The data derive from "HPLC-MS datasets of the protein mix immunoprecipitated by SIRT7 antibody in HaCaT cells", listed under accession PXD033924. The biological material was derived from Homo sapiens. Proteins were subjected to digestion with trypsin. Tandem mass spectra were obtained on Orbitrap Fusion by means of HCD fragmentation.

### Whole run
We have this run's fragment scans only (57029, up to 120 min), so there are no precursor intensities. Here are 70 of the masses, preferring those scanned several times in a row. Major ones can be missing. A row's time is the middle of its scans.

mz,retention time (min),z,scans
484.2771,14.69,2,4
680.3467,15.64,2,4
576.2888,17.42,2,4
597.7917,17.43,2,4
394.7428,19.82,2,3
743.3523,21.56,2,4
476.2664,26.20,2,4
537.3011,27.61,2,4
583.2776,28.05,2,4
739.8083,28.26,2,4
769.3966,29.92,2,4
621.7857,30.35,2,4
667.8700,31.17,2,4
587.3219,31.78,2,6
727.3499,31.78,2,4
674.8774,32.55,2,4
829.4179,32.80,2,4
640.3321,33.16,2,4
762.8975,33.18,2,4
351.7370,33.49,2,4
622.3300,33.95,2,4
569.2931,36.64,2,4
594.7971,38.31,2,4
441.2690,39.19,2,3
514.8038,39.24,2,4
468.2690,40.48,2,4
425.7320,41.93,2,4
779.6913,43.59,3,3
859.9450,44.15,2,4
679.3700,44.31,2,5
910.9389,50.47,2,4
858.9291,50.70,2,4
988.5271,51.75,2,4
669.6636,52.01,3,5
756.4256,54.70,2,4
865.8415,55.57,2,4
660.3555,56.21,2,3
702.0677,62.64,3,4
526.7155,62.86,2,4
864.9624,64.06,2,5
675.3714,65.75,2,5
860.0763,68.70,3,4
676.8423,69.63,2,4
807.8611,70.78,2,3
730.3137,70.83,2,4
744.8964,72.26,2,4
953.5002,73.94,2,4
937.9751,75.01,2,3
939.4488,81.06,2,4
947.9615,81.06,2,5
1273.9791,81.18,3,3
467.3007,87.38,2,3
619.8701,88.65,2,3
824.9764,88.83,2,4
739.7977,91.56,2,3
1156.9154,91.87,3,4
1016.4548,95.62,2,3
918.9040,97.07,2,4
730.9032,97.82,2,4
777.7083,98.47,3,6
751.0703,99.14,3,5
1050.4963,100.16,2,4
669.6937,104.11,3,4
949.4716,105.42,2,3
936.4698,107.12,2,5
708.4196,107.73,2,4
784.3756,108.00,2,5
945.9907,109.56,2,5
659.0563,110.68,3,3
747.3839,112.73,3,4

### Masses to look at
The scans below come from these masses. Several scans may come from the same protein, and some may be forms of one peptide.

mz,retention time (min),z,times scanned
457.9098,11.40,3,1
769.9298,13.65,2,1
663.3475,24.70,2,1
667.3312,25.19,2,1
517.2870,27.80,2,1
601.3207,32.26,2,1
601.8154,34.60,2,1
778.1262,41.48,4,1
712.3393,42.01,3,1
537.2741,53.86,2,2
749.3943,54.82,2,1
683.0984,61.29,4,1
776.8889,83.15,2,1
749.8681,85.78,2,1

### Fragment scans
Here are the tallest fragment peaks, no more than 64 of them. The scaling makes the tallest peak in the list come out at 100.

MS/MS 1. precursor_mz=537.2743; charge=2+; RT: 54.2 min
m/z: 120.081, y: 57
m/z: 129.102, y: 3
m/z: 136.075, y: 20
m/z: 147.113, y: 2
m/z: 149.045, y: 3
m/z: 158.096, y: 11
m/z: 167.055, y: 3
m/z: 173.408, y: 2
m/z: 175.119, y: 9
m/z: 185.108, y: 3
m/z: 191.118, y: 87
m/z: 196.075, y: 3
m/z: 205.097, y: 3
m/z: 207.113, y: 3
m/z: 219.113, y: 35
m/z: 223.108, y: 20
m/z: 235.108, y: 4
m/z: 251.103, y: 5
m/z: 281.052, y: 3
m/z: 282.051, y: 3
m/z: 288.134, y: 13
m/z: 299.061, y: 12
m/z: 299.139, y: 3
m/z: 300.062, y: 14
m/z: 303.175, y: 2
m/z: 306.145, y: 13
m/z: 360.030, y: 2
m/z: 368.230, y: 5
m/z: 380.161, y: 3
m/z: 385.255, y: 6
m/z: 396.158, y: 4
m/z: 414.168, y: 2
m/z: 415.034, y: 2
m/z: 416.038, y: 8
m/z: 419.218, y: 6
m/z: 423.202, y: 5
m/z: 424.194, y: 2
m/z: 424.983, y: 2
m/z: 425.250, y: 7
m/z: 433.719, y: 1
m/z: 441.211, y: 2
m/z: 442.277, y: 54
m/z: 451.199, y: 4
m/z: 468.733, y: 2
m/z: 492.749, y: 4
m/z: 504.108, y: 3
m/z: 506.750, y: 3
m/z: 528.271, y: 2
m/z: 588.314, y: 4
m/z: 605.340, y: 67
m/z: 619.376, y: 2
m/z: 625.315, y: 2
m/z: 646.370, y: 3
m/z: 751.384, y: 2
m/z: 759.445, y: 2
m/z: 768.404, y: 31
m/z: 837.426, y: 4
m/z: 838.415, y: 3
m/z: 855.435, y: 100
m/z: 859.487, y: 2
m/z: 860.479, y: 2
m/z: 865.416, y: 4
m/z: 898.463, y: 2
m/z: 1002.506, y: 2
Sequence: AFSYYGPLR - 99%
Protein: Serine/arginine-rich splicing factor 7 (SRSF7, Q16629)
Fragment annotation:
m/z: 120.081, y: 57, ann: imm. F
m/z: 129.102, y: 3, ann: ?
m/z: 136.075, y: 20, ann: imm. Y
m/z: 147.113, y: 2, ann: ?
m/z: 149.045, y: 3, ann: ?
m/z: 158.096, y: 11, ann: ?
m/z: 167.055, y: 3, ann: ?
m/z: 173.408, y: 2, ann: ?
m/z: 175.119, y: 9, ann: y1
m/z: 185.108, y: 3, ann: ?
m/z: 191.118, y: 87, ann: a2
m/z: 196.075, y: 3, ann: ?
m/z: 205.097, y: 3, ann: ?
m/z: 207.113, y: 3, ann: internal FS-CO
m/z: 219.113, y: 35, ann: b2
m/z: 223.108, y: 20, ann: internal SY-CO
m/z: 235.108, y: 4, ann: internal FS
m/z: 251.103, y: 5, ann: internal SY
m/z: 281.052, y: 3, ann: ?
m/z: 282.051, y: 3, ann: ?
m/z: 288.134, y: 13, ann: b3-H2O
m/z: 299.061, y: 12, ann: ?
m/z: 299.139, y: 3, ann: ?
m/z: 300.062, y: 14, ann: ?
m/z: 303.175, y: 2, ann: y5++
m/z: 306.145, y: 13, ann: b3
m/z: 360.030, y: 2, ann: ?
m/z: 368.230, y: 5, ann: y3-NH3
m/z: 380.161, y: 3, ann: ?
m/z: 385.255, y: 6, ann: y3
m/z: 396.158, y: 4, ann: internal SYY-H2O
m/z: 414.168, y: 2, ann: internal SYY
m/z: 415.034, y: 2, ann: ?
m/z: 416.038, y: 8, ann: ?
m/z: 419.218, y: 6, ann: y7-H2O++
m/z: 423.202, y: 5, ann: ?
m/z: 424.194, y: 2, ann: ?
m/z: 424.983, y: 2, ann: ?
m/z: 425.250, y: 7, ann: y4-NH3
m/z: 433.719, y: 1, ann: ?
m/z: 441.211, y: 2, ann: ?
m/z: 442.277, y: 54, ann: y4
m/z: 451.199, y: 4, ann: b4-H2O
m/z: 468.733, y: 2, ann: ?
m/z: 492.749, y: 4, ann: y8-H2O++
m/z: 504.108, y: 3, ann: ?
m/z: 506.750, y: 3, ann: ?
m/z: 528.271, y: 2, ann: parent-H2O++
m/z: 588.314, y: 4, ann: y5-NH3
m/z: 605.340, y: 67, ann: y5
m/z: 619.376, y: 2, ann: ?
m/z: 625.315, y: 2, ann: ?
m/z: 646.370, y: 3, ann: ?
m/z: 751.384, y: 2, ann: y6-NH3
m/z: 759.445, y: 2, ann: ?
m/z: 768.404, y: 31, ann: y6
m/z: 837.426, y: 4, ann: y7-H2O
m/z: 838.415, y: 3, ann: y7-NH3
m/z: 855.435, y: 100, ann: y7
m/z: 859.487, y: 2, ann: ?
m/z: 860.479, y: 2, ann: ?
m/z: 865.416, y: 4, ann: ?
m/z: 898.463, y: 2, ann: ?
m/z: 1002.506, y: 2, ann: y8

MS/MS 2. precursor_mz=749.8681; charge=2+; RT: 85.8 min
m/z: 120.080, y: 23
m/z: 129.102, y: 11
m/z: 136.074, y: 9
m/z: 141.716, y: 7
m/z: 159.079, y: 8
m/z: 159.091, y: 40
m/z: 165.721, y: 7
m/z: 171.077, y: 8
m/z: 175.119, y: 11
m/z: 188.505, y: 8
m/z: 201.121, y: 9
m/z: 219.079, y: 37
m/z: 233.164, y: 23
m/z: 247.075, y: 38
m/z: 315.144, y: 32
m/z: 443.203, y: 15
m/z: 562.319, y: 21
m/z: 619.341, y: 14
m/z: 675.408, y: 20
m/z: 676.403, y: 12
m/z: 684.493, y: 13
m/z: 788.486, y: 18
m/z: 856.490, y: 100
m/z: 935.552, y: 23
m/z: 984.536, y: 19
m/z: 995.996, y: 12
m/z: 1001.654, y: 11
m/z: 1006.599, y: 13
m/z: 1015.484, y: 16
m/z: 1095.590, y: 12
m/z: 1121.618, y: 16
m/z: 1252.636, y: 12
Sequence: DMMDAFILSAEKK - 99%
Protein: Cytochrome P450 1B1 (CYP1B1, Q16678)
Fragment annotation:
m/z: 120.080, y: 23, ann: imm. F
m/z: 129.102, y: 11, ann: y1-H2O
m/z: 136.074, y: 9, ann: ?
m/z: 141.716, y: 7, ann: ?
m/z: 159.079, y: 8, ann: ?
m/z: 159.091, y: 40, ann: ?
m/z: 165.721, y: 7, ann: ?
m/z: 171.077, y: 8, ann: ?
m/z: 175.119, y: 11, ann: ?
m/z: 188.505, y: 8, ann: ?
m/z: 201.121, y: 9, ann: ?
m/z: 219.079, y: 37, ann: a2
m/z: 233.164, y: 23, ann: ?
m/z: 247.075, y: 38, ann: b2
m/z: 315.144, y: 32, ann: ?
m/z: 443.203, y: 15, ann: ?
m/z: 562.319, y: 21, ann: y5
m/z: 619.341, y: 14, ann: ?
m/z: 675.408, y: 20, ann: y6
m/z: 676.403, y: 12, ann: ?
m/z: 684.493, y: 13, ann: ?
m/z: 788.486, y: 18, ann: y7
m/z: 856.490, y: 100, ann: ?
m/z: 935.552, y: 23, ann: y8
m/z: 984.536, y: 19, ann: ?
m/z: 995.996, y: 12, ann: ?
m/z: 1001.654, y: 11, ann: ?
m/z: 1006.599, y: 13, ann: y9
m/z: 1015.484, y: 16, ann: ?
m/z: 1095.590, y: 12, ann: ?
m/z: 1121.618, y: 16, ann: y10
m/z: 1252.636, y: 12, ann: ?

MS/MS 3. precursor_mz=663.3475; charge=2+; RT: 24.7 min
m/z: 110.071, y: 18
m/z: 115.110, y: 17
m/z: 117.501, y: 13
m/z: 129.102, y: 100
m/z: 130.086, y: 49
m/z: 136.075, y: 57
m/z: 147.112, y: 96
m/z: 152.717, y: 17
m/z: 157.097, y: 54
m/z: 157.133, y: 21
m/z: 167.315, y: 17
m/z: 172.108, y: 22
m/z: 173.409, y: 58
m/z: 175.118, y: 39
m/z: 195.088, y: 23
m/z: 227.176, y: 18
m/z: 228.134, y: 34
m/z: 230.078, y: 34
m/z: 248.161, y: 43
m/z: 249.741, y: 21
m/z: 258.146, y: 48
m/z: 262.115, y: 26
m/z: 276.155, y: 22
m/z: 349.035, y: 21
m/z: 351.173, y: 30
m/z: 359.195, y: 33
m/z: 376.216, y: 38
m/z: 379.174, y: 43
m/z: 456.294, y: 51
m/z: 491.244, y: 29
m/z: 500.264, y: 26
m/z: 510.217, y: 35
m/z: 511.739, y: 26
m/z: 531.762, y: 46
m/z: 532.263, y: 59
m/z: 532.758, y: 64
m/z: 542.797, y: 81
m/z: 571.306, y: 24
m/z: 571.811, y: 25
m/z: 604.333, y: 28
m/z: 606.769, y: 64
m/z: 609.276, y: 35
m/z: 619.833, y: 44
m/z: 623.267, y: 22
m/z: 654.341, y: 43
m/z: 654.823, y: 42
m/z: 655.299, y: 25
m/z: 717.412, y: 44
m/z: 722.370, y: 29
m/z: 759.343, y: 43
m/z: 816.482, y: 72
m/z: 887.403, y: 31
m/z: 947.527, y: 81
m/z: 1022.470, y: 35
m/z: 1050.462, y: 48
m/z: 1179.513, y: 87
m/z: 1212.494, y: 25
Sequence: SPGHMVILDQTK - 99%
Protein: SAFB-like transcription modulator (SLTM, Q9NWH9)
Fragment annotation:
m/z: 110.071, y: 18, ann: imm. H
m/z: 115.110, y: 17, ann: ?
m/z: 117.501, y: 13, ann: ?
m/z: 129.102, y: 100, ann: y1-H2O
m/z: 130.086, y: 49, ann: y1-NH3
m/z: 136.075, y: 57, ann: ?
m/z: 147.112, y: 96, ann: y1
m/z: 152.717, y: 17, ann: ?
m/z: 157.097, y: 54, ann: a2
m/z: 157.133, y: 21, ann: ?
m/z: 167.315, y: 17, ann: ?
m/z: 172.108, y: 22, ann: ?
m/z: 173.409, y: 58, ann: ?
m/z: 175.118, y: 39, ann: ?
m/z: 195.088, y: 23, ann: internal GH
m/z: 227.176, y: 18, ann: internal IL
m/z: 228.134, y: 34, ann: ?
m/z: 230.078, y: 34, ann: ?
m/z: 248.161, y: 43, ann: y2
m/z: 249.741, y: 21, ann: ?
m/z: 258.146, y: 48, ann: ?
m/z: 262.115, y: 26, ann: ?
m/z: 276.155, y: 22, ann: ?
m/z: 349.035, y: 21, ann: ?
m/z: 351.173, y: 30, ann: ?
m/z: 359.195, y: 33, ann: y3-NH3
m/z: 376.216, y: 38, ann: y3
m/z: 379.174, y: 43, ann: b4
m/z: 456.294, y: 51, ann: ?
m/z: 491.244, y: 29, ann: y4
m/z: 500.264, y: 26, ann: ?
m/z: 510.217, y: 35, ann: b5
m/z: 511.739, y: 26, ann: ?
m/z: 531.762, y: 46, ann: ?
m/z: 532.263, y: 59, ann: ?
m/z: 532.758, y: 64, ann: ?
m/z: 542.797, y: 81, ann: y9++
m/z: 571.306, y: 24, ann: y10++
m/z: 571.811, y: 25, ann: y10++ isotope
m/z: 604.333, y: 28, ann: y5
m/z: 606.769, y: 64, ann: ?
m/z: 609.276, y: 35, ann: b6
m/z: 619.833, y: 44, ann: y11++
m/z: 623.267, y: 22, ann: ?
m/z: 654.341, y: 43, ann: parent-H2O++
m/z: 654.823, y: 42, ann: parent-NH3++
m/z: 655.299, y: 25, ann: ?
m/z: 717.412, y: 44, ann: y6
m/z: 722.370, y: 29, ann: b7
m/z: 759.343, y: 43, ann: ?
m/z: 816.482, y: 72, ann: y7
m/z: 887.403, y: 31, ann: ?
m/z: 947.527, y: 81, ann: y8
m/z: 1022.470, y: 35, ann: ?
m/z: 1050.462, y: 48, ann: ?
m/z: 1179.513, y: 87, ann: ?
m/z: 1212.494, y: 25, ann: ?

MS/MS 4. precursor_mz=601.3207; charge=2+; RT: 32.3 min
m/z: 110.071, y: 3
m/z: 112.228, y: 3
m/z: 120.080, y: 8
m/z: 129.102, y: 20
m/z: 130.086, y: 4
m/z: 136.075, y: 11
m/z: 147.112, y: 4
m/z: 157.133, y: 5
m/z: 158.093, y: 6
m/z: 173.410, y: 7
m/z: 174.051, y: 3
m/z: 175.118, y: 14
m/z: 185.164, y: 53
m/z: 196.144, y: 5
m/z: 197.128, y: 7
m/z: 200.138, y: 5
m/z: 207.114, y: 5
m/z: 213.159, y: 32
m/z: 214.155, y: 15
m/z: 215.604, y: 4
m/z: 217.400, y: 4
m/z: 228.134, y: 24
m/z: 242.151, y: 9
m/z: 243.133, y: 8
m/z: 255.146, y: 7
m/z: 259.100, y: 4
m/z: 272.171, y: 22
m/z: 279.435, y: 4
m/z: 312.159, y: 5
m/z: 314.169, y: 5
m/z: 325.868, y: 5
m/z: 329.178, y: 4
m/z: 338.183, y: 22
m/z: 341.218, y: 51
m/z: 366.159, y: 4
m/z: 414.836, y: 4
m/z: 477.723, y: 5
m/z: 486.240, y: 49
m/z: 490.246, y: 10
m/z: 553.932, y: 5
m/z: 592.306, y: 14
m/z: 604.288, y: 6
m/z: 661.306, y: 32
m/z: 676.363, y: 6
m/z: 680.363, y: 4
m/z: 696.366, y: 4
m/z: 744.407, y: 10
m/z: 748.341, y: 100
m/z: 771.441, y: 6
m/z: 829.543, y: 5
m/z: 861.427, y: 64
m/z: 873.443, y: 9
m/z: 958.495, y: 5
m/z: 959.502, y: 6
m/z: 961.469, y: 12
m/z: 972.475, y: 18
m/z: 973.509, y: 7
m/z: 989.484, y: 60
Sequence: IVQISGNSMPR - 99%
Protein: SAFB-like transcription modulator (SLTM, Q9NWH9)
Fragment annotation:
m/z: 110.071, y: 3, ann: ?
m/z: 112.228, y: 3, ann: ?
m/z: 120.080, y: 8, ann: ?
m/z: 129.102, y: 20, ann: ?
m/z: 130.086, y: 4, ann: ?
m/z: 136.075, y: 11, ann: ?
m/z: 147.112, y: 4, ann: ?
m/z: 157.133, y: 5, ann: ?
m/z: 158.093, y: 6, ann: y1-NH3
m/z: 173.410, y: 7, ann: ?
m/z: 174.051, y: 3, ann: ?
m/z: 175.118, y: 14, ann: y1
m/z: 185.164, y: 53, ann: a2
m/z: 196.144, y: 5, ann: ?
m/z: 197.128, y: 7, ann: ?
m/z: 200.138, y: 5, ann: internal VQ-CO
m/z: 207.114, y: 5, ann: ?
m/z: 213.159, y: 32, ann: b2
m/z: 214.155, y: 15, ann: internal QI-CO
m/z: 215.604, y: 4, ann: ?
m/z: 217.400, y: 4, ann: ?
m/z: 228.134, y: 24, ann: internal VQ
m/z: 242.151, y: 9, ann: internal QI
m/z: 243.133, y: 8, ann: ?
m/z: 255.146, y: 7, ann: y2-NH3
m/z: 259.100, y: 4, ann: ?
m/z: 272.171, y: 22, ann: y2
m/z: 279.435, y: 4, ann: ?
m/z: 312.159, y: 5, ann: ?
m/z: 314.169, y: 5, ann: ?
m/z: 325.868, y: 5, ann: ?
m/z: 329.178, y: 4, ann: ?
m/z: 338.183, y: 22, ann: ?
m/z: 341.218, y: 51, ann: b3
m/z: 366.159, y: 4, ann: y7-NH3++
m/z: 414.836, y: 4, ann: ?
m/z: 477.723, y: 5, ann: ?
m/z: 486.240, y: 49, ann: y9-H2O++
m/z: 490.246, y: 10, ann: y4
m/z: 553.932, y: 5, ann: ?
m/z: 592.306, y: 14, ann: parent-H2O++
m/z: 604.288, y: 6, ann: y5
m/z: 661.306, y: 32, ann: y6
m/z: 676.363, y: 6, ann: ?
m/z: 680.363, y: 4, ann: ?
m/z: 696.366, y: 4, ann: ?
m/z: 744.407, y: 10, ann: ?
m/z: 748.341, y: 100, ann: y7
m/z: 771.441, y: 6, ann: ?
m/z: 829.543, y: 5, ann: ?
m/z: 861.427, y: 64, ann: y8
m/z: 873.443, y: 9, ann: ?
m/z: 958.495, y: 5, ann: ?
m/z: 959.502, y: 6, ann: ?
m/z: 961.469, y: 12, ann: ?
m/z: 972.475, y: 18, ann: ?
m/z: 973.509, y: 7, ann: ?
m/z: 989.484, y: 60, ann: y9

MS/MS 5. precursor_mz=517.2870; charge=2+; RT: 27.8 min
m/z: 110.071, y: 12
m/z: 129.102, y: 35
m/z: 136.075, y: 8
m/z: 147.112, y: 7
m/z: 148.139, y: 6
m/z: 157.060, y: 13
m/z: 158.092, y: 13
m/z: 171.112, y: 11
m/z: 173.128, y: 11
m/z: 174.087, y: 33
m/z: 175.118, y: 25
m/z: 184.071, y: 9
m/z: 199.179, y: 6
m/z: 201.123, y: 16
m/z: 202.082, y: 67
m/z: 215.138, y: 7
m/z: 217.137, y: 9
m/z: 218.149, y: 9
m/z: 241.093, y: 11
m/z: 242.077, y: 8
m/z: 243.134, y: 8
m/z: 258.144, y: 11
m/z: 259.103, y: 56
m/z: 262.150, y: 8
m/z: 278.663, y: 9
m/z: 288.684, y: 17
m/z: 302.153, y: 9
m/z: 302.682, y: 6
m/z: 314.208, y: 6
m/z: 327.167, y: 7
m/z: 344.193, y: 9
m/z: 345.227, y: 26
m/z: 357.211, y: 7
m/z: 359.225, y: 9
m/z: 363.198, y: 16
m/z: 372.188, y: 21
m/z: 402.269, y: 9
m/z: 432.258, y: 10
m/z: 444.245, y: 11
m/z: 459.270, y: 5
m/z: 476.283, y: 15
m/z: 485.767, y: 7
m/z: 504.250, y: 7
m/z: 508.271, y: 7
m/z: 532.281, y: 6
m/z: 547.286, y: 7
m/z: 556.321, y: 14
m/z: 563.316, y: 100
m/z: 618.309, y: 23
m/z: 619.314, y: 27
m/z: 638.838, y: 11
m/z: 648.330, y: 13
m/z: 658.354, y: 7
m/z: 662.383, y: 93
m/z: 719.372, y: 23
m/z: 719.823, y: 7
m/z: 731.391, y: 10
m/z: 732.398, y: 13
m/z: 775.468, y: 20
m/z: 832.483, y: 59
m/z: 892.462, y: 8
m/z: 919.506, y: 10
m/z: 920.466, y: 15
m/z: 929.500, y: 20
Sequence: NSGLVSITSR - 99%
Protein: Nuclear pore complex protein Nup133 (NUP133, Q8WUM0)
Fragment annotation:
m/z: 110.071, y: 12, ann: ?
m/z: 129.102, y: 35, ann: ?
m/z: 136.075, y: 8, ann: ?
m/z: 147.112, y: 7, ann: ?
m/z: 148.139, y: 6, ann: ?
m/z: 157.060, y: 13, ann: ?
m/z: 158.092, y: 13, ann: y1-NH3
m/z: 171.112, y: 11, ann: ?
m/z: 173.128, y: 11, ann: internal SI-CO
m/z: 174.087, y: 33, ann: a2
m/z: 175.118, y: 25, ann: y1
m/z: 184.071, y: 9, ann: b2-H2O
m/z: 199.179, y: 6, ann: ?
m/z: 201.123, y: 16, ann: internal SI
m/z: 202.082, y: 67, ann: b2
m/z: 215.138, y: 7, ann: internal IT
m/z: 217.137, y: 9, ann: ?
m/z: 218.149, y: 9, ann: ?
m/z: 241.093, y: 11, ann: b3-H2O
m/z: 242.077, y: 8, ann: b3-NH3
m/z: 243.134, y: 8, ann: ?
m/z: 258.144, y: 11, ann: internal SGL
m/z: 259.103, y: 56, ann: b3
m/z: 262.150, y: 8, ann: y2
m/z: 278.663, y: 9, ann: ?
m/z: 288.684, y: 17, ann: ?
m/z: 302.153, y: 9, ann: ?
m/z: 302.682, y: 6, ann: ?
m/z: 314.208, y: 6, ann: ?
m/z: 327.167, y: 7, ann: ?
m/z: 344.193, y: 9, ann: a4
m/z: 345.227, y: 26, ann: ?
m/z: 357.211, y: 7, ann: internal SGLV
m/z: 359.225, y: 9, ann: ?
m/z: 363.198, y: 16, ann: y3
m/z: 372.188, y: 21, ann: b4
m/z: 402.269, y: 9, ann: ?
m/z: 432.258, y: 10, ann: ?
m/z: 444.245, y: 11, ann: ?
m/z: 459.270, y: 5, ann: ?
m/z: 476.283, y: 15, ann: y4
m/z: 485.767, y: 7, ann: ?
m/z: 504.250, y: 7, ann: ?
m/z: 508.271, y: 7, ann: ?
m/z: 532.281, y: 6, ann: ?
m/z: 547.286, y: 7, ann: ?
m/z: 556.321, y: 14, ann: ?
m/z: 563.316, y: 100, ann: y5
m/z: 618.309, y: 23, ann: ?
m/z: 619.314, y: 27, ann: ?
m/z: 638.838, y: 11, ann: ?
m/z: 648.330, y: 13, ann: ?
m/z: 658.354, y: 7, ann: ?
m/z: 662.383, y: 93, ann: y6
m/z: 719.372, y: 23, ann: ?
m/z: 719.823, y: 7, ann: ?
m/z: 731.391, y: 10, ann: ?
m/z: 732.398, y: 13, ann: ?
m/z: 775.468, y: 20, ann: y7
m/z: 832.483, y: 59, ann: y8
m/z: 892.462, y: 8, ann: ?
m/z: 919.506, y: 10, ann: ?
m/z: 920.466, y: 15, ann: ?
m/z: 929.500, y: 20, ann: ?
Likely co-fragmented peptide: LGMISSPEAK, 2+, precursor 516.77. Ions: y1 147.11, b2 171.11, y2 218.15, b3 302.15, y4 444.25, y6 618.31, y7 731.39

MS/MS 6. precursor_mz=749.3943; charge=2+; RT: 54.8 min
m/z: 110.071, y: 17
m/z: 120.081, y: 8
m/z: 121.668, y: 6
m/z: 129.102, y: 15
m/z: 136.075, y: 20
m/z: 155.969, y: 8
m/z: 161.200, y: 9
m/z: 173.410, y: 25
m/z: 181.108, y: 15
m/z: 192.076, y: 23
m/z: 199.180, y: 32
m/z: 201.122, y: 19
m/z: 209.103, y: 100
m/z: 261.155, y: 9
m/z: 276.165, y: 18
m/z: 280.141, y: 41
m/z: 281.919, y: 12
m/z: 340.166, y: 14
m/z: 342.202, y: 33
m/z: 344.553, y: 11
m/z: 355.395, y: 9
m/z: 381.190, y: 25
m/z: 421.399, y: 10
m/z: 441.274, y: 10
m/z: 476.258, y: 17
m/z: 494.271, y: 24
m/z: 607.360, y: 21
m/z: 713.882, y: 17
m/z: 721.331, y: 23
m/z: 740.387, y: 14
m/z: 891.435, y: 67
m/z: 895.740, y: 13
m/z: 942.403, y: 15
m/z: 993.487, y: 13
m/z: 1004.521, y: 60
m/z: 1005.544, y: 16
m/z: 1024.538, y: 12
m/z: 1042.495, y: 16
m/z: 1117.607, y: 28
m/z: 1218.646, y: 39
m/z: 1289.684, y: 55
Sequence: AHATLLGLANMETR - 99%
Protein: Nuclear pore complex protein Nup133 (NUP133, Q8WUM0)
Fragment annotation:
m/z: 110.071, y: 17, ann: imm. H
m/z: 120.081, y: 8, ann: ?
m/z: 121.668, y: 6, ann: ?
m/z: 129.102, y: 15, ann: ?
m/z: 136.075, y: 20, ann: ?
m/z: 155.969, y: 8, ann: ?
m/z: 161.200, y: 9, ann: ?
m/z: 173.410, y: 25, ann: ?
m/z: 181.108, y: 15, ann: a2
m/z: 192.076, y: 23, ann: ?
m/z: 199.180, y: 32, ann: ?
m/z: 201.122, y: 19, ann: ?
m/z: 209.103, y: 100, ann: b2
m/z: 261.155, y: 9, ann: ?
m/z: 276.165, y: 18, ann: y2
m/z: 280.141, y: 41, ann: b3
m/z: 281.919, y: 12, ann: ?
m/z: 340.166, y: 14, ann: ?
m/z: 342.202, y: 33, ann: ?
m/z: 344.553, y: 11, ann: ?
m/z: 355.395, y: 9, ann: ?
m/z: 381.190, y: 25, ann: b4
m/z: 421.399, y: 10, ann: ?
m/z: 441.274, y: 10, ann: ?
m/z: 476.258, y: 17, ann: b5-H2O
m/z: 494.271, y: 24, ann: b5
m/z: 607.360, y: 21, ann: b6
m/z: 713.882, y: 17, ann: y13++
m/z: 721.331, y: 23, ann: y6
m/z: 740.387, y: 14, ann: parent-H2O++
m/z: 891.435, y: 67, ann: y8
m/z: 895.740, y: 13, ann: ?
m/z: 942.403, y: 15, ann: ?
m/z: 993.487, y: 13, ann: ?
m/z: 1004.521, y: 60, ann: y9
m/z: 1005.544, y: 16, ann: ?
m/z: 1024.538, y: 12, ann: ?
m/z: 1042.495, y: 16, ann: ?
m/z: 1117.607, y: 28, ann: y10
m/z: 1218.646, y: 39, ann: y11
m/z: 1289.684, y: 55, ann: y12

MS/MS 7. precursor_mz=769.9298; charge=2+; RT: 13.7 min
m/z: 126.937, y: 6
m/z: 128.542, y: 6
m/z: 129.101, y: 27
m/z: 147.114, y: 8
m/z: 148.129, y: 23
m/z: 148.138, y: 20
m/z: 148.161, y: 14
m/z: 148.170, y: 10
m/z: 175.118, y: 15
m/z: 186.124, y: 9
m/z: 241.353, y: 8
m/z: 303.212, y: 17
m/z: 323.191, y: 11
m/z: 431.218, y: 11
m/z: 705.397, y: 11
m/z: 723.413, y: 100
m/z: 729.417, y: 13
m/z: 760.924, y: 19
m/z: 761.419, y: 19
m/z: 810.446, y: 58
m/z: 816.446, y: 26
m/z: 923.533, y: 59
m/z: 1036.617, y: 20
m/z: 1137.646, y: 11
Sequence: GKSETILSPPPEKR - 99%
Protein: Core histone macro-H2A.2 (MACROH2A2, Q9P0M6)
Fragment annotation:
m/z: 126.937, y: 6, ann: ?
m/z: 128.542, y: 6, ann: ?
m/z: 129.101, y: 27, ann: ?
m/z: 147.114, y: 8, ann: ?
m/z: 148.129, y: 23, ann: ?
m/z: 148.138, y: 20, ann: ?
m/z: 148.161, y: 14, ann: ?
m/z: 148.170, y: 10, ann: ?
m/z: 175.118, y: 15, ann: y1
m/z: 186.124, y: 9, ann: b2
m/z: 241.353, y: 8, ann: ?
m/z: 303.212, y: 17, ann: y2
m/z: 323.191, y: 11, ann: ?
m/z: 431.218, y: 11, ann: ?
m/z: 705.397, y: 11, ann: y6-H2O
m/z: 723.413, y: 100, ann: y6
m/z: 729.417, y: 13, ann: b7
m/z: 760.924, y: 19, ann: parent-H2O++
m/z: 761.419, y: 19, ann: parent-NH3++
m/z: 810.446, y: 58, ann: y7
m/z: 816.446, y: 26, ann: b8
m/z: 923.533, y: 59, ann: y8
m/z: 1036.617, y: 20, ann: y9
m/z: 1137.646, y: 11, ann: y10

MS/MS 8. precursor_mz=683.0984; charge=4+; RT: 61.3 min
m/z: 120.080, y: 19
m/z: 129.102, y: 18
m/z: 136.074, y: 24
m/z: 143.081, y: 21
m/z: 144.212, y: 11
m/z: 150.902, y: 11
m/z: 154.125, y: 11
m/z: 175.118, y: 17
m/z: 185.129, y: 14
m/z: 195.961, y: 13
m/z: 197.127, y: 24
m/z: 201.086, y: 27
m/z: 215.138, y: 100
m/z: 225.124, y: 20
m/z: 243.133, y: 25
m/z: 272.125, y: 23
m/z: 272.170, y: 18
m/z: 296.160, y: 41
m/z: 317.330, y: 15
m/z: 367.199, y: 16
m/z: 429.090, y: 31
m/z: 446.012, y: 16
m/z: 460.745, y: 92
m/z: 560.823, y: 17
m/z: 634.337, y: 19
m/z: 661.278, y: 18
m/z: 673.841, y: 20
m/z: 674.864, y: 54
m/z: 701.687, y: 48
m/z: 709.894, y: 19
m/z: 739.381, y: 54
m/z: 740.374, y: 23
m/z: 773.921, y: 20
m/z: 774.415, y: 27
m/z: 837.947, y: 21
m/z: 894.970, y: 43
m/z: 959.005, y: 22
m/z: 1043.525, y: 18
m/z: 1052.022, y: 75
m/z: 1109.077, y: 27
Sequence: EIAAELGEQNQELIRDPFGHHVAR - 90%
Protein: Nucleolar protein 9 (NOP9, Q86U38)
Fragment annotation:
m/z: 120.080, y: 19, ann: imm. F
m/z: 129.102, y: 18, ann: ?
m/z: 136.074, y: 24, ann: ?
m/z: 143.081, y: 21, ann: internal AA
m/z: 144.212, y: 11, ann: ?
m/z: 150.902, y: 11, ann: ?
m/z: 154.125, y: 11, ann: ?
m/z: 175.118, y: 17, ann: y1
m/z: 185.129, y: 14, ann: internal IA
m/z: 195.961, y: 13, ann: ?
m/z: 197.127, y: 24, ann: ?
m/z: 201.086, y: 27, ann: internal AE
m/z: 215.138, y: 100, ann: a2
m/z: 225.124, y: 20, ann: b2-H2O
m/z: 243.133, y: 25, ann: b2
m/z: 272.125, y: 23, ann: internal AAE
m/z: 272.170, y: 18, ann: ?
m/z: 296.160, y: 41, ann: b3-H2O
m/z: 317.330, y: 15, ann: ?
m/z: 367.199, y: 16, ann: b4-H2O
m/z: 429.090, y: 31, ann: ?
m/z: 446.012, y: 16, ann: ?
m/z: 460.745, y: 92, ann: y8++
m/z: 560.823, y: 17, ann: ?
m/z: 634.337, y: 19, ann: ?
m/z: 661.278, y: 18, ann: ?
m/z: 673.841, y: 20, ann: ?
m/z: 674.864, y: 54, ann: ?
m/z: 701.687, y: 48, ann: y18+++
m/z: 709.894, y: 19, ann: ?
m/z: 739.381, y: 54, ann: y19+++
m/z: 740.374, y: 23, ann: ?
m/z: 773.921, y: 20, ann: y13++
m/z: 774.415, y: 27, ann: ?
m/z: 837.947, y: 21, ann: y14++
m/z: 894.970, y: 43, ann: y15++
m/z: 959.005, y: 22, ann: y16++
m/z: 1043.525, y: 18, ann: y18-NH3++
m/z: 1052.022, y: 75, ann: y18++
m/z: 1109.077, y: 27, ann: ?

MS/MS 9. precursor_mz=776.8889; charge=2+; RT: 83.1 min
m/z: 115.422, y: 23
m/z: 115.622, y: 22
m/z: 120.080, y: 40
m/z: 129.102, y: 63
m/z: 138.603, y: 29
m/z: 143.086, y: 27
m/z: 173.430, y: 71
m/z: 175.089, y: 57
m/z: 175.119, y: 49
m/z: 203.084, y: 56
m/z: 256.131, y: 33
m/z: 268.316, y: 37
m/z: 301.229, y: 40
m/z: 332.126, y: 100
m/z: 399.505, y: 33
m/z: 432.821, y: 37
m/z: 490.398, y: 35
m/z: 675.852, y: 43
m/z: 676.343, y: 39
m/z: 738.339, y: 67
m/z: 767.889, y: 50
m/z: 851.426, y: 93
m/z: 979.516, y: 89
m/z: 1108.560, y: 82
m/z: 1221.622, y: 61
Sequence: MAELEKLEEAFSR - 99%
Protein: Leucine zipper protein 1 (LUZP1, Q86V48)
Fragment annotation:
m/z: 115.422, y: 23, ann: ?
m/z: 115.622, y: 22, ann: ?
m/z: 120.080, y: 40, ann: imm. F
m/z: 129.102, y: 63, ann: ?
m/z: 138.603, y: 29, ann: ?
m/z: 143.086, y: 27, ann: ?
m/z: 173.430, y: 71, ann: ?
m/z: 175.089, y: 57, ann: a2
m/z: 175.119, y: 49, ann: y1
m/z: 203.084, y: 56, ann: b2
m/z: 256.131, y: 33, ann: ?
m/z: 268.316, y: 37, ann: ?
m/z: 301.229, y: 40, ann: ?
m/z: 332.126, y: 100, ann: b3
m/z: 399.505, y: 33, ann: ?
m/z: 432.821, y: 37, ann: ?
m/z: 490.398, y: 35, ann: ?
m/z: 675.852, y: 43, ann: y11++
m/z: 676.343, y: 39, ann: ?
m/z: 738.339, y: 67, ann: y6
m/z: 767.889, y: 50, ann: parent-H2O++
m/z: 851.426, y: 93, ann: y7
m/z: 979.516, y: 89, ann: y8
m/z: 1108.560, y: 82, ann: y9
m/z: 1221.622, y: 61, ann: ?

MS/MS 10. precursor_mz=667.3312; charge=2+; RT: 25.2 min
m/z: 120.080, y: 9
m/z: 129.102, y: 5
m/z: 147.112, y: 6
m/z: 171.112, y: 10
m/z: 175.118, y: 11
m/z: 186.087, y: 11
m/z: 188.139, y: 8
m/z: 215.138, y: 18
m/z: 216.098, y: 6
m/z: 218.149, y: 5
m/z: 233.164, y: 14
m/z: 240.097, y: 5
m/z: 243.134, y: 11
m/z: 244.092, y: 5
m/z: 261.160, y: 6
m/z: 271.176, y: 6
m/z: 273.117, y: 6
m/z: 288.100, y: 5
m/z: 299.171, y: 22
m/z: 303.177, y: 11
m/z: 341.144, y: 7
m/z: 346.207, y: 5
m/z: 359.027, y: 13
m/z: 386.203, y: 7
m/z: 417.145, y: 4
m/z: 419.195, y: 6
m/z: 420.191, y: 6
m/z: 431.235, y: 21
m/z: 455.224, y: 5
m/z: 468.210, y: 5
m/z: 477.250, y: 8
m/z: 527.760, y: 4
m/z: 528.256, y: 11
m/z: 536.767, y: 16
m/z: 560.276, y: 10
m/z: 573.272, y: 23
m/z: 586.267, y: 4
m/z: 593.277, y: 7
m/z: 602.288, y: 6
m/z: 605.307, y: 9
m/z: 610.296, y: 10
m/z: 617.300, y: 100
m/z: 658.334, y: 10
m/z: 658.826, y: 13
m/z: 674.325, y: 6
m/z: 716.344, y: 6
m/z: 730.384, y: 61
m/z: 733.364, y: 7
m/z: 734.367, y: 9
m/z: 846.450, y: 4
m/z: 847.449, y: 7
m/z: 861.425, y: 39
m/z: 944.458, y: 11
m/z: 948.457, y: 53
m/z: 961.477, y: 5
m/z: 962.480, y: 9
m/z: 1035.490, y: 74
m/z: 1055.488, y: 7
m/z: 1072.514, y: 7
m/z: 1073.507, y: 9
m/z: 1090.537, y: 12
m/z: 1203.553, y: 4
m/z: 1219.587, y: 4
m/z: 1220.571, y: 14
Sequence: LGQSSMLGEQGAR - 99%
Protein: Laminin subunit beta-3 (LAMB3, Q13751)
Fragment annotation:
m/z: 120.080, y: 9, ann: ?
m/z: 129.102, y: 5, ann: ?
m/z: 147.112, y: 6, ann: ?
m/z: 171.112, y: 10, ann: b2
m/z: 175.118, y: 11, ann: y1
m/z: 186.087, y: 11, ann: internal GQ
m/z: 188.139, y: 8, ann: ?
m/z: 215.138, y: 18, ann: ?
m/z: 216.098, y: 6, ann: internal QS
m/z: 218.149, y: 5, ann: ?
m/z: 233.164, y: 14, ann: ?
m/z: 240.097, y: 5, ann: ?
m/z: 243.134, y: 11, ann: ?
m/z: 244.092, y: 5, ann: ?
m/z: 261.160, y: 6, ann: ?
m/z: 271.176, y: 6, ann: a3
m/z: 273.117, y: 6, ann: internal GQS
m/z: 288.100, y: 5, ann: ?
m/z: 299.171, y: 22, ann: b3
m/z: 303.177, y: 11, ann: y3
m/z: 341.144, y: 7, ann: ?
m/z: 346.207, y: 5, ann: ?
m/z: 359.027, y: 13, ann: ?
m/z: 386.203, y: 7, ann: b4
m/z: 417.145, y: 4, ann: ?
m/z: 419.195, y: 6, ann: internal SSML
m/z: 420.191, y: 6, ann: ?
m/z: 431.235, y: 21, ann: y4
m/z: 455.224, y: 5, ann: b5-H2O
m/z: 468.210, y: 5, ann: ?
m/z: 477.250, y: 8, ann: ?
m/z: 527.760, y: 4, ann: ?
m/z: 528.256, y: 11, ann: ?
m/z: 536.767, y: 16, ann: ?
m/z: 560.276, y: 10, ann: y5
m/z: 573.272, y: 23, ann: y11-H2O++
m/z: 586.267, y: 4, ann: b6-H2O
m/z: 593.277, y: 7, ann: ?
m/z: 602.288, y: 6, ann: ?
m/z: 605.307, y: 9, ann: ?
m/z: 610.296, y: 10, ann: ?
m/z: 617.300, y: 100, ann: y6
m/z: 658.334, y: 10, ann: ?
m/z: 658.826, y: 13, ann: ?
m/z: 674.325, y: 6, ann: ?
m/z: 716.344, y: 6, ann: ?
m/z: 730.384, y: 61, ann: y7
m/z: 733.364, y: 7, ann: ?
m/z: 734.367, y: 9, ann: ?
m/z: 846.450, y: 4, ann: ?
m/z: 847.449, y: 7, ann: ?
m/z: 861.425, y: 39, ann: y8
m/z: 944.458, y: 11, ann: ?
m/z: 948.457, y: 53, ann: y9
m/z: 961.477, y: 5, ann: ?
m/z: 962.480, y: 9, ann: ?
m/z: 1035.490, y: 74, ann: y10
m/z: 1055.488, y: 7, ann: ?
m/z: 1072.514, y: 7, ann: ?
m/z: 1073.507, y: 9, ann: ?
m/z: 1090.537, y: 12, ann: ?
m/z: 1203.553, y: 4, ann: ?
m/z: 1219.587, y: 4, ann: ?
m/z: 1220.571, y: 14, ann: y12

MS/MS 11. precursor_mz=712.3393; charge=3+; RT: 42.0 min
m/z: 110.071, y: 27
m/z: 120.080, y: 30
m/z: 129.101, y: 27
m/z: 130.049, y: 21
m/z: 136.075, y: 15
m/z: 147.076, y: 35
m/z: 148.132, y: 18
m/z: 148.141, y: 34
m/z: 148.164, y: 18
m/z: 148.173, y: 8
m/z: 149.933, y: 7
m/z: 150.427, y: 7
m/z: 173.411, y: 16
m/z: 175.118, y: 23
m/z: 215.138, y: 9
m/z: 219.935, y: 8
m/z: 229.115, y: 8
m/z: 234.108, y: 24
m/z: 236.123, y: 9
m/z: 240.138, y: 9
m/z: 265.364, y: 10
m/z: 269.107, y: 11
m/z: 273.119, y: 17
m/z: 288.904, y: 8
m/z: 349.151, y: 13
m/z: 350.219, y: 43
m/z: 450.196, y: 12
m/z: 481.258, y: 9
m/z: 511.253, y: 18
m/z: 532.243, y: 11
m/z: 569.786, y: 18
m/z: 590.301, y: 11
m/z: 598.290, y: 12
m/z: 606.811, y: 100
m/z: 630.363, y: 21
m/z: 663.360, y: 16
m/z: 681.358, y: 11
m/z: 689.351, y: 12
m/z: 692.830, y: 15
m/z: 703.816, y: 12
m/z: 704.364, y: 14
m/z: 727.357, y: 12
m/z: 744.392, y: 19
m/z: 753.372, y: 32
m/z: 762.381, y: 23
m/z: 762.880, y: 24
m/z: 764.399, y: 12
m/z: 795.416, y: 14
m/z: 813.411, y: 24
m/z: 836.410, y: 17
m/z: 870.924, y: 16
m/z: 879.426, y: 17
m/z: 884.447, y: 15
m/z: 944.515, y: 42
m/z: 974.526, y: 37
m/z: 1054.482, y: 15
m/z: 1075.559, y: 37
Sequence: no confident match

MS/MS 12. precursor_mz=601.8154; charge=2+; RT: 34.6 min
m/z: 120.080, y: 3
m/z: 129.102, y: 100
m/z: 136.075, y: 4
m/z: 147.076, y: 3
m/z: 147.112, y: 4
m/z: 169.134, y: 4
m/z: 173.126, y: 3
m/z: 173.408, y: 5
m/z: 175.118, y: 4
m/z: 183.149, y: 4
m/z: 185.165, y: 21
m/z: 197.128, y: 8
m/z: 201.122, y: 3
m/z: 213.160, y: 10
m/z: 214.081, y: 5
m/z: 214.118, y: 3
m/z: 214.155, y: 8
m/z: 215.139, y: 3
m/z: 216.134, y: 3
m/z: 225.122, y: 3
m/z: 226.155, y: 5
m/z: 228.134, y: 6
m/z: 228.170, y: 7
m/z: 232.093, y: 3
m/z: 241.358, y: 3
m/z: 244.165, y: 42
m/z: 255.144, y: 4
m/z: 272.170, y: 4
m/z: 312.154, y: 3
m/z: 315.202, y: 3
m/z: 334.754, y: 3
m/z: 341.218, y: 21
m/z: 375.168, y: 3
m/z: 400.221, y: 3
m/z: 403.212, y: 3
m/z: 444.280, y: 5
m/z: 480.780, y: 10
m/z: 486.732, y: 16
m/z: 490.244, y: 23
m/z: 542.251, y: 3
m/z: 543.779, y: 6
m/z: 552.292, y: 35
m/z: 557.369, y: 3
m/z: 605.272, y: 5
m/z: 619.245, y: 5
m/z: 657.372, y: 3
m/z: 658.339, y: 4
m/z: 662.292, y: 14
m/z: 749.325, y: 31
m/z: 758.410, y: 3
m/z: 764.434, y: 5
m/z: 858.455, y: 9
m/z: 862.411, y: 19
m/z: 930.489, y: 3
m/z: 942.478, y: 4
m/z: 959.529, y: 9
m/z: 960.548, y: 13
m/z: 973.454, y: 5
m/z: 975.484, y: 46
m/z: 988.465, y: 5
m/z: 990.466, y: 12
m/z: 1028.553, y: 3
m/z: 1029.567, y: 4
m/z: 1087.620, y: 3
Compared with scan 4, this peptide measures about 0.99 Da heavier. Shared peaks include scan 4's b2, b3, y1, y2 and y4. Shifted by that mass: scan 4's y5 to 605.27, y6 to 662.29, y7 to 749.33, y8 to 862.41, y9 to 990.47.
Sequence: IVQISGN[Deamidated]SMPR - 99%
Protein: SAFB-like transcription modulator (SLTM, Q9NWH9)
Fragment annotation:
m/z: 120.080, y: 3, ann: ?
m/z: 129.102, y: 100, ann: ?
m/z: 136.075, y: 4, ann: ?
m/z: 147.076, y: 3, ann: ?
m/z: 147.112, y: 4, ann: ?
m/z: 169.134, y: 4, ann: ?
m/z: 173.126, y: 3, ann: ?
m/z: 173.408, y: 5, ann: ?
m/z: 175.118, y: 4, ann: y1
m/z: 183.149, y: 4, ann: ?
m/z: 185.165, y: 21, ann: a2
m/z: 197.128, y: 8, ann: ?
m/z: 201.122, y: 3, ann: ?
m/z: 213.160, y: 10, ann: b2
m/z: 214.081, y: 5, ann: ?
m/z: 214.118, y: 3, ann: ?
m/z: 214.155, y: 8, ann: ?
m/z: 215.139, y: 3, ann: ?
m/z: 216.134, y: 3, ann: ?
m/z: 225.122, y: 3, ann: ?
m/z: 226.155, y: 5, ann: ?
m/z: 228.134, y: 6, ann: ?
m/z: 228.170, y: 7, ann: ?
m/z: 232.093, y: 3, ann: ?
m/z: 241.358, y: 3, ann: ?
m/z: 244.165, y: 42, ann: ?
m/z: 255.144, y: 4, ann: y2-NH3
m/z: 272.170, y: 4, ann: y2
m/z: 312.154, y: 3, ann: ?
m/z: 315.202, y: 3, ann: ?
m/z: 334.754, y: 3, ann: ?
m/z: 341.218, y: 21, ann: b3
m/z: 375.168, y: 3, ann: y7++
m/z: 400.221, y: 3, ann: ?
m/z: 403.212, y: 3, ann: y3
m/z: 444.280, y: 5, ann: ?
m/z: 480.780, y: 10, ann: ?
m/z: 486.732, y: 16, ann: y9-H2O++
m/z: 490.244, y: 23, ann: y4
m/z: 542.251, y: 3, ann: ?
m/z: 543.779, y: 6, ann: ?
m/z: 552.292, y: 35, ann: ?
m/z: 557.369, y: 3, ann: ?
m/z: 605.272, y: 5, ann: y5
m/z: 619.245, y: 5, ann: ?
m/z: 657.372, y: 3, ann: ?
m/z: 658.339, y: 4, ann: ?
m/z: 662.292, y: 14, ann: y6
m/z: 749.325, y: 31, ann: y7
m/z: 758.410, y: 3, ann: ?
m/z: 764.434, y: 5, ann: ?
m/z: 858.455, y: 9, ann: ?
m/z: 862.411, y: 19, ann: y8
m/z: 930.489, y: 3, ann: ?
m/z: 942.478, y: 4, ann: ?
m/z: 959.529, y: 9, ann: ?
m/z: 960.548, y: 13, ann: ?
m/z: 973.454, y: 5, ann: ?
m/z: 975.484, y: 46, ann: ?
m/z: 988.465, y: 5, ann: ?
m/z: 990.466, y: 12, ann: y9
m/z: 1028.553, y: 3, ann: ?
m/z: 1029.567, y: 4, ann: ?
m/z: 1087.620, y: 3, ann: ?

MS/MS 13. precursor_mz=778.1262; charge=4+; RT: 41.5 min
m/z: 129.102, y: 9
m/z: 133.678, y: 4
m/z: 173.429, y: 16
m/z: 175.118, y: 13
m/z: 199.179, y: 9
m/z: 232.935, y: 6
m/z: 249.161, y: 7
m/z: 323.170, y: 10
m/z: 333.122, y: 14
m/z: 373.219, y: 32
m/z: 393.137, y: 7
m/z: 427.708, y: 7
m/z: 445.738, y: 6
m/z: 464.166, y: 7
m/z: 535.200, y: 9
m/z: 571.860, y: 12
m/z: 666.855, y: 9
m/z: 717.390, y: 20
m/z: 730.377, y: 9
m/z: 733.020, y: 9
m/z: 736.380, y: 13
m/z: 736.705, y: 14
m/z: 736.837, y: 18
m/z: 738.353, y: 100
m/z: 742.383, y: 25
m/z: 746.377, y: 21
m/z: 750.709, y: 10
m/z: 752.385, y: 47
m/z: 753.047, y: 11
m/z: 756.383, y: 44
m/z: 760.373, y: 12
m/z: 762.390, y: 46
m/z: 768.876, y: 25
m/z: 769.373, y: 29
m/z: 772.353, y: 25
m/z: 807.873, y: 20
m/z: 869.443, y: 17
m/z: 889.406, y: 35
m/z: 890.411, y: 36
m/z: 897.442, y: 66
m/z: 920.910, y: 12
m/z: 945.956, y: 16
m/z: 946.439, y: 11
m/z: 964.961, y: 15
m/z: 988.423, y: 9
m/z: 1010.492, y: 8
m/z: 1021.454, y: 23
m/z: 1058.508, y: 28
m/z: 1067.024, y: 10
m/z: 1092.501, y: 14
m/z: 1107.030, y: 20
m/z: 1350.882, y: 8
Sequence: IRGPEESQPPQLYAADEEEAPGTRDPTR - 90%
Protein: Exosome complex component MTR3 (EXOSC6, Q5RKV6)
Fragment annotation:
m/z: 129.102, y: 9, ann: ?
m/z: 133.678, y: 4, ann: ?
m/z: 173.429, y: 16, ann: ?
m/z: 175.118, y: 13, ann: y1
m/z: 199.179, y: 9, ann: ?
m/z: 232.935, y: 6, ann: ?
m/z: 249.161, y: 7, ann: ?
m/z: 323.170, y: 10, ann: internal QPP
m/z: 333.122, y: 14, ann: ?
m/z: 373.219, y: 32, ann: y3
m/z: 393.137, y: 7, ann: ?
m/z: 427.708, y: 7, ann: ?
m/z: 445.738, y: 6, ann: ?
m/z: 464.166, y: 7, ann: ?
m/z: 535.200, y: 9, ann: ?
m/z: 571.860, y: 12, ann: ?
m/z: 666.855, y: 9, ann: b12++
m/z: 717.390, y: 20, ann: ?
m/z: 730.377, y: 9, ann: ?
m/z: 733.020, y: 9, ann: ?
m/z: 736.380, y: 13, ann: ?
m/z: 736.705, y: 14, ann: ?
m/z: 736.837, y: 18, ann: y13++
m/z: 738.353, y: 100, ann: y20+++
m/z: 742.383, y: 25, ann: ?
m/z: 746.377, y: 21, ann: ?
m/z: 750.709, y: 10, ann: ?
m/z: 752.385, y: 47, ann: ?
m/z: 753.047, y: 11, ann: ?
m/z: 756.383, y: 44, ann: ?
m/z: 760.373, y: 12, ann: ?
m/z: 762.390, y: 46, ann: ?
m/z: 768.876, y: 25, ann: ?
m/z: 769.373, y: 29, ann: b7
m/z: 772.353, y: 25, ann: y14++
m/z: 807.873, y: 20, ann: y15++
m/z: 869.443, y: 17, ann: ?
m/z: 889.406, y: 35, ann: y16++
m/z: 890.411, y: 36, ann: ?
m/z: 897.442, y: 66, ann: b8
m/z: 920.910, y: 12, ann: ?
m/z: 945.956, y: 16, ann: y17++
m/z: 946.439, y: 11, ann: ?
m/z: 964.961, y: 15, ann: ?
m/z: 988.423, y: 9, ann: ?
m/z: 1010.492, y: 8, ann: ?
m/z: 1021.454, y: 23, ann: ?
m/z: 1058.508, y: 28, ann: y19++
m/z: 1067.024, y: 10, ann: ?
m/z: 1092.501, y: 14, ann: ?
m/z: 1107.030, y: 20, ann: y20++
m/z: 1350.882, y: 8, ann: ?

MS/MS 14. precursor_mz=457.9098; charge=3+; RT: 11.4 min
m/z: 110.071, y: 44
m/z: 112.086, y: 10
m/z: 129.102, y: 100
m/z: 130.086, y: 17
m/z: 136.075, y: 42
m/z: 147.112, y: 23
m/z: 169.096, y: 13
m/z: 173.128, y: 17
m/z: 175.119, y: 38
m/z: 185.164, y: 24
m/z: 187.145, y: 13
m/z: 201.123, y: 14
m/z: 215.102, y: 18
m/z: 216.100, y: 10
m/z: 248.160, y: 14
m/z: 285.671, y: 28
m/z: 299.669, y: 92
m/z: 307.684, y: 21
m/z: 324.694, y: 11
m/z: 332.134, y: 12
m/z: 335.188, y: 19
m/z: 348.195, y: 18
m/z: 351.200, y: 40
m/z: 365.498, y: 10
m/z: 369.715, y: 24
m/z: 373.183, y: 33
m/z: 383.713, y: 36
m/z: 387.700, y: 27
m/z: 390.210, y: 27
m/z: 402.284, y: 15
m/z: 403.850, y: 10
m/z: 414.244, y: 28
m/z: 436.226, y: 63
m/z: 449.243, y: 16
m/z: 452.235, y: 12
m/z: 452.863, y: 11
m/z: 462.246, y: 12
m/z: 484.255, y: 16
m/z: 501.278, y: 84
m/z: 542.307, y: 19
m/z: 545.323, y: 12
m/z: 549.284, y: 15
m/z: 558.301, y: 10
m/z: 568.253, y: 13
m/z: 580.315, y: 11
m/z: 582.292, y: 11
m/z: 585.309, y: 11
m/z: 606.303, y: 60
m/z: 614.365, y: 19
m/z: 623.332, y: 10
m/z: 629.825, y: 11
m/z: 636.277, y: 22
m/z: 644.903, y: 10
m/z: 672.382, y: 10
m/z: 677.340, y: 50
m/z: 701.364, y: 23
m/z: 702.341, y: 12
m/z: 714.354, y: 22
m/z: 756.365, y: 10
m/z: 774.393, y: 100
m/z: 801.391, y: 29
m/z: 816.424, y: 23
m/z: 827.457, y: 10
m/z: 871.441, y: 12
Sequence: RSEKPPAGSIC[+71.0371]R - 90%
Protein: Ribosomal RNA processing protein 1 homolog A (RRP1, P56182)
Fragment annotation:
m/z: 110.071, y: 44, ann: ?
m/z: 112.086, y: 10, ann: imm. R-NH3
m/z: 129.102, y: 100, ann: ?
m/z: 130.086, y: 17, ann: ?
m/z: 136.075, y: 42, ann: ?
m/z: 147.112, y: 23, ann: ?
m/z: 169.096, y: 13, ann: internal PA
m/z: 173.128, y: 17, ann: internal SI-CO
m/z: 175.119, y: 38, ann: y1
m/z: 185.164, y: 24, ann: ?
m/z: 187.145, y: 13, ann: ?
m/z: 201.123, y: 14, ann: internal SI
m/z: 215.102, y: 18, ann: ?
m/z: 216.100, y: 10, ann: internal AGS
m/z: 248.160, y: 14, ann: ?
m/z: 285.671, y: 28, ann: ?
m/z: 299.669, y: 92, ann: b5++
m/z: 307.684, y: 21, ann: ?
m/z: 324.694, y: 11, ann: ?
m/z: 332.134, y: 12, ann: ?
m/z: 335.188, y: 19, ann: ?
m/z: 348.195, y: 18, ann: b6++
m/z: 351.200, y: 40, ann: ?
m/z: 365.498, y: 10, ann: ?
m/z: 369.715, y: 24, ann: ?
m/z: 373.183, y: 33, ann: b3
m/z: 383.713, y: 36, ann: b7++
m/z: 387.700, y: 27, ann: y7++
m/z: 390.210, y: 27, ann: ?
m/z: 402.284, y: 15, ann: ?
m/z: 403.850, y: 10, ann: ?
m/z: 414.244, y: 28, ann: ?
m/z: 436.226, y: 63, ann: y8++
m/z: 449.243, y: 16, ann: ?
m/z: 452.235, y: 12, ann: parent-NH3+++
m/z: 452.863, y: 11, ann: ?
m/z: 462.246, y: 12, ann: y3
m/z: 484.255, y: 16, ann: b4-NH3
m/z: 501.278, y: 84, ann: b4
m/z: 542.307, y: 19, ann: ?
m/z: 545.323, y: 12, ann: ?
m/z: 549.284, y: 15, ann: y4
m/z: 558.301, y: 10, ann: ?
m/z: 568.253, y: 13, ann: ?
m/z: 580.315, y: 11, ann: b5-H2O
m/z: 582.292, y: 11, ann: ?
m/z: 585.309, y: 11, ann: ?
m/z: 606.303, y: 60, ann: y5
m/z: 614.365, y: 19, ann: ?
m/z: 623.332, y: 10, ann: ?
m/z: 629.825, y: 11, ann: ?
m/z: 636.277, y: 22, ann: ?
m/z: 644.903, y: 10, ann: ?
m/z: 672.382, y: 10, ann: ?
m/z: 677.340, y: 50, ann: y6
m/z: 701.364, y: 23, ann: ?
m/z: 702.341, y: 12, ann: ?
m/z: 714.354, y: 22, ann: ?
m/z: 756.365, y: 10, ann: ?
m/z: 774.393, y: 100, ann: y7
m/z: 801.391, y: 29, ann: ?
m/z: 816.424, y: 23, ann: ?
m/z: 827.457, y: 10, ann: ?
m/z: 871.441, y: 12, ann: y8

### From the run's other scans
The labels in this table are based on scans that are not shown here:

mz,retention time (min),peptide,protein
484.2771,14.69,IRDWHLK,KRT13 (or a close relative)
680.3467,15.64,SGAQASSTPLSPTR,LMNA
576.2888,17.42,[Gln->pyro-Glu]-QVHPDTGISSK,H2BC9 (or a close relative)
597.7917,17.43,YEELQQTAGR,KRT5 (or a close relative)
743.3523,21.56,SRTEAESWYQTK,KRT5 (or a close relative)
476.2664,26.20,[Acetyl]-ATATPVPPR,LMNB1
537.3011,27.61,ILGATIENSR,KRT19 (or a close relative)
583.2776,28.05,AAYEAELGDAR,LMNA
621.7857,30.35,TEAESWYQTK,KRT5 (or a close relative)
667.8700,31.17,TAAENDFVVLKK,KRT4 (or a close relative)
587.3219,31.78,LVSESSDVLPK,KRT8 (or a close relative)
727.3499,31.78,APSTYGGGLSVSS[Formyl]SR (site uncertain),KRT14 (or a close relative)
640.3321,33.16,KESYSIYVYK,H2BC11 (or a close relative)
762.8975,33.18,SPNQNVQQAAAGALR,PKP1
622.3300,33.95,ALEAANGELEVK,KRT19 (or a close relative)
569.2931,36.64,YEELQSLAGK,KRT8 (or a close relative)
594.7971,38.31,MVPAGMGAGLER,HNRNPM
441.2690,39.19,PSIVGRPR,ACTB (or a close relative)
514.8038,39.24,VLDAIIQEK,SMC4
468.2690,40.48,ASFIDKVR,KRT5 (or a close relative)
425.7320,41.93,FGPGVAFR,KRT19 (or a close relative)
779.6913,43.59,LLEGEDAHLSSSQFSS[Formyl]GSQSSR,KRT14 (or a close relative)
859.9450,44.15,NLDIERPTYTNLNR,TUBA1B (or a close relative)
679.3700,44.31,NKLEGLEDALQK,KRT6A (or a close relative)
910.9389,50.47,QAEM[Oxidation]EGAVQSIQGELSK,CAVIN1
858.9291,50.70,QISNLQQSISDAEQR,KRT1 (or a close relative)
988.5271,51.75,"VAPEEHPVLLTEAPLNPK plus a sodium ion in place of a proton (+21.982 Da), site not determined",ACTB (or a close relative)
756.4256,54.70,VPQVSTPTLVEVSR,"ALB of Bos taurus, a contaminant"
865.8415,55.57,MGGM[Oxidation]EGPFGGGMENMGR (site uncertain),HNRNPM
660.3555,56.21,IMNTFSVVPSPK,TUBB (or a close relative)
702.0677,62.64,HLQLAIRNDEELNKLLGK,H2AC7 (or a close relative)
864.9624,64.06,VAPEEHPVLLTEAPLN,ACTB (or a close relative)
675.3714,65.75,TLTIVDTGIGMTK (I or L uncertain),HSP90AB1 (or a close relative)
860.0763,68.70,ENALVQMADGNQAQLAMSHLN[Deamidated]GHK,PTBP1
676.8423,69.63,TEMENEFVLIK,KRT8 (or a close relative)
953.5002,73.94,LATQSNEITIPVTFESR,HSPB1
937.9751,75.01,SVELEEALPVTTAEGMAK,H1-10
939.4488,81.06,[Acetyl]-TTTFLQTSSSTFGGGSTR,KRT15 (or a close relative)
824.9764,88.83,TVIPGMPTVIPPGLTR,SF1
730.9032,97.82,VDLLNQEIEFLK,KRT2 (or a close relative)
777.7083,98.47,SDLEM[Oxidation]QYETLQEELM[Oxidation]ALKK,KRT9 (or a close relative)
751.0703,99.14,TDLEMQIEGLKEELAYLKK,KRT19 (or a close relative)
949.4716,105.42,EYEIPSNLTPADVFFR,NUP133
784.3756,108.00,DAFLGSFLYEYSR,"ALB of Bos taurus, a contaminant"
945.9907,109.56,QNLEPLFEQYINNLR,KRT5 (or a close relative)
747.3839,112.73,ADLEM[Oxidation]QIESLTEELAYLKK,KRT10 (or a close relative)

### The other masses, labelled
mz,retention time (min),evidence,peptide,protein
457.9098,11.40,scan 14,RSEKPPAGSIC[+71.0371]R,RRP1
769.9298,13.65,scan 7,GKSETILSPPPEKR,MACROH2A2
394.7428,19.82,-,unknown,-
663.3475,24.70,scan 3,SPGHMVILDQTK,SLTM
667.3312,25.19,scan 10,LGQSSMLGEQGAR,LAMB3
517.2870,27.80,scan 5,NSGLVSITSR,NUP133
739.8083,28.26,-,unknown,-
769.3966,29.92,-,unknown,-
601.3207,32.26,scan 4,IVQISGNSMPR,SLTM
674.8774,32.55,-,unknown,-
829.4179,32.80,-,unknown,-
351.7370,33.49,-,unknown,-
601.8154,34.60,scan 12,IVQISGN[Deamidated]SMPR,SLTM
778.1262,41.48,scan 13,IRGPEESQPPQLYAADEEEAPGTRDPTR,EXOSC6
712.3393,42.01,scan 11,unknown,-
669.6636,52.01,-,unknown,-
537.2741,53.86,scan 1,AFSYYGPLR,SRSF7
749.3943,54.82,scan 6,AHATLLGLANMETR,NUP133
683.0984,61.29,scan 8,EIAAELGEQNQELIRDPFGHHVAR,NOP9
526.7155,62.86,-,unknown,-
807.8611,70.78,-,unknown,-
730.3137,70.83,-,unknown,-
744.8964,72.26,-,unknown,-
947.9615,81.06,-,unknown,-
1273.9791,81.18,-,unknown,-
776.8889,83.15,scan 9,MAELEKLEEAFSR,LUZP1
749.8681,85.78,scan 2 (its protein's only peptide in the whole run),DMMDAFILSAEKK,CYP1B1 (rests on one peptide)
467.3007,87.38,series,"likely an ethoxylated polymer, in a series 44.026 Da apart in neutral mass",-
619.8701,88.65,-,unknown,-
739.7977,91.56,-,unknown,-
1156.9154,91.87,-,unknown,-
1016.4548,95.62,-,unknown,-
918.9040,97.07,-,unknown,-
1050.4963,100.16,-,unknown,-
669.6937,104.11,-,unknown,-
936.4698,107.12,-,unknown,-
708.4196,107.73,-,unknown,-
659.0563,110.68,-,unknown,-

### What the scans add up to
- Scans 3, 4 and 12: 2 peptides of SAFB-like transcription modulator (SLTM, Q9NWH9). These scans cover residues 553-564 and 1007-1017 of its 1034 residues.
- Scans 5 and 6: 2 peptides of Nuclear pore complex protein Nup133 (NUP133, Q8WUM0). These scans cover residues 467-476 and 949-962 of its 1156 residues.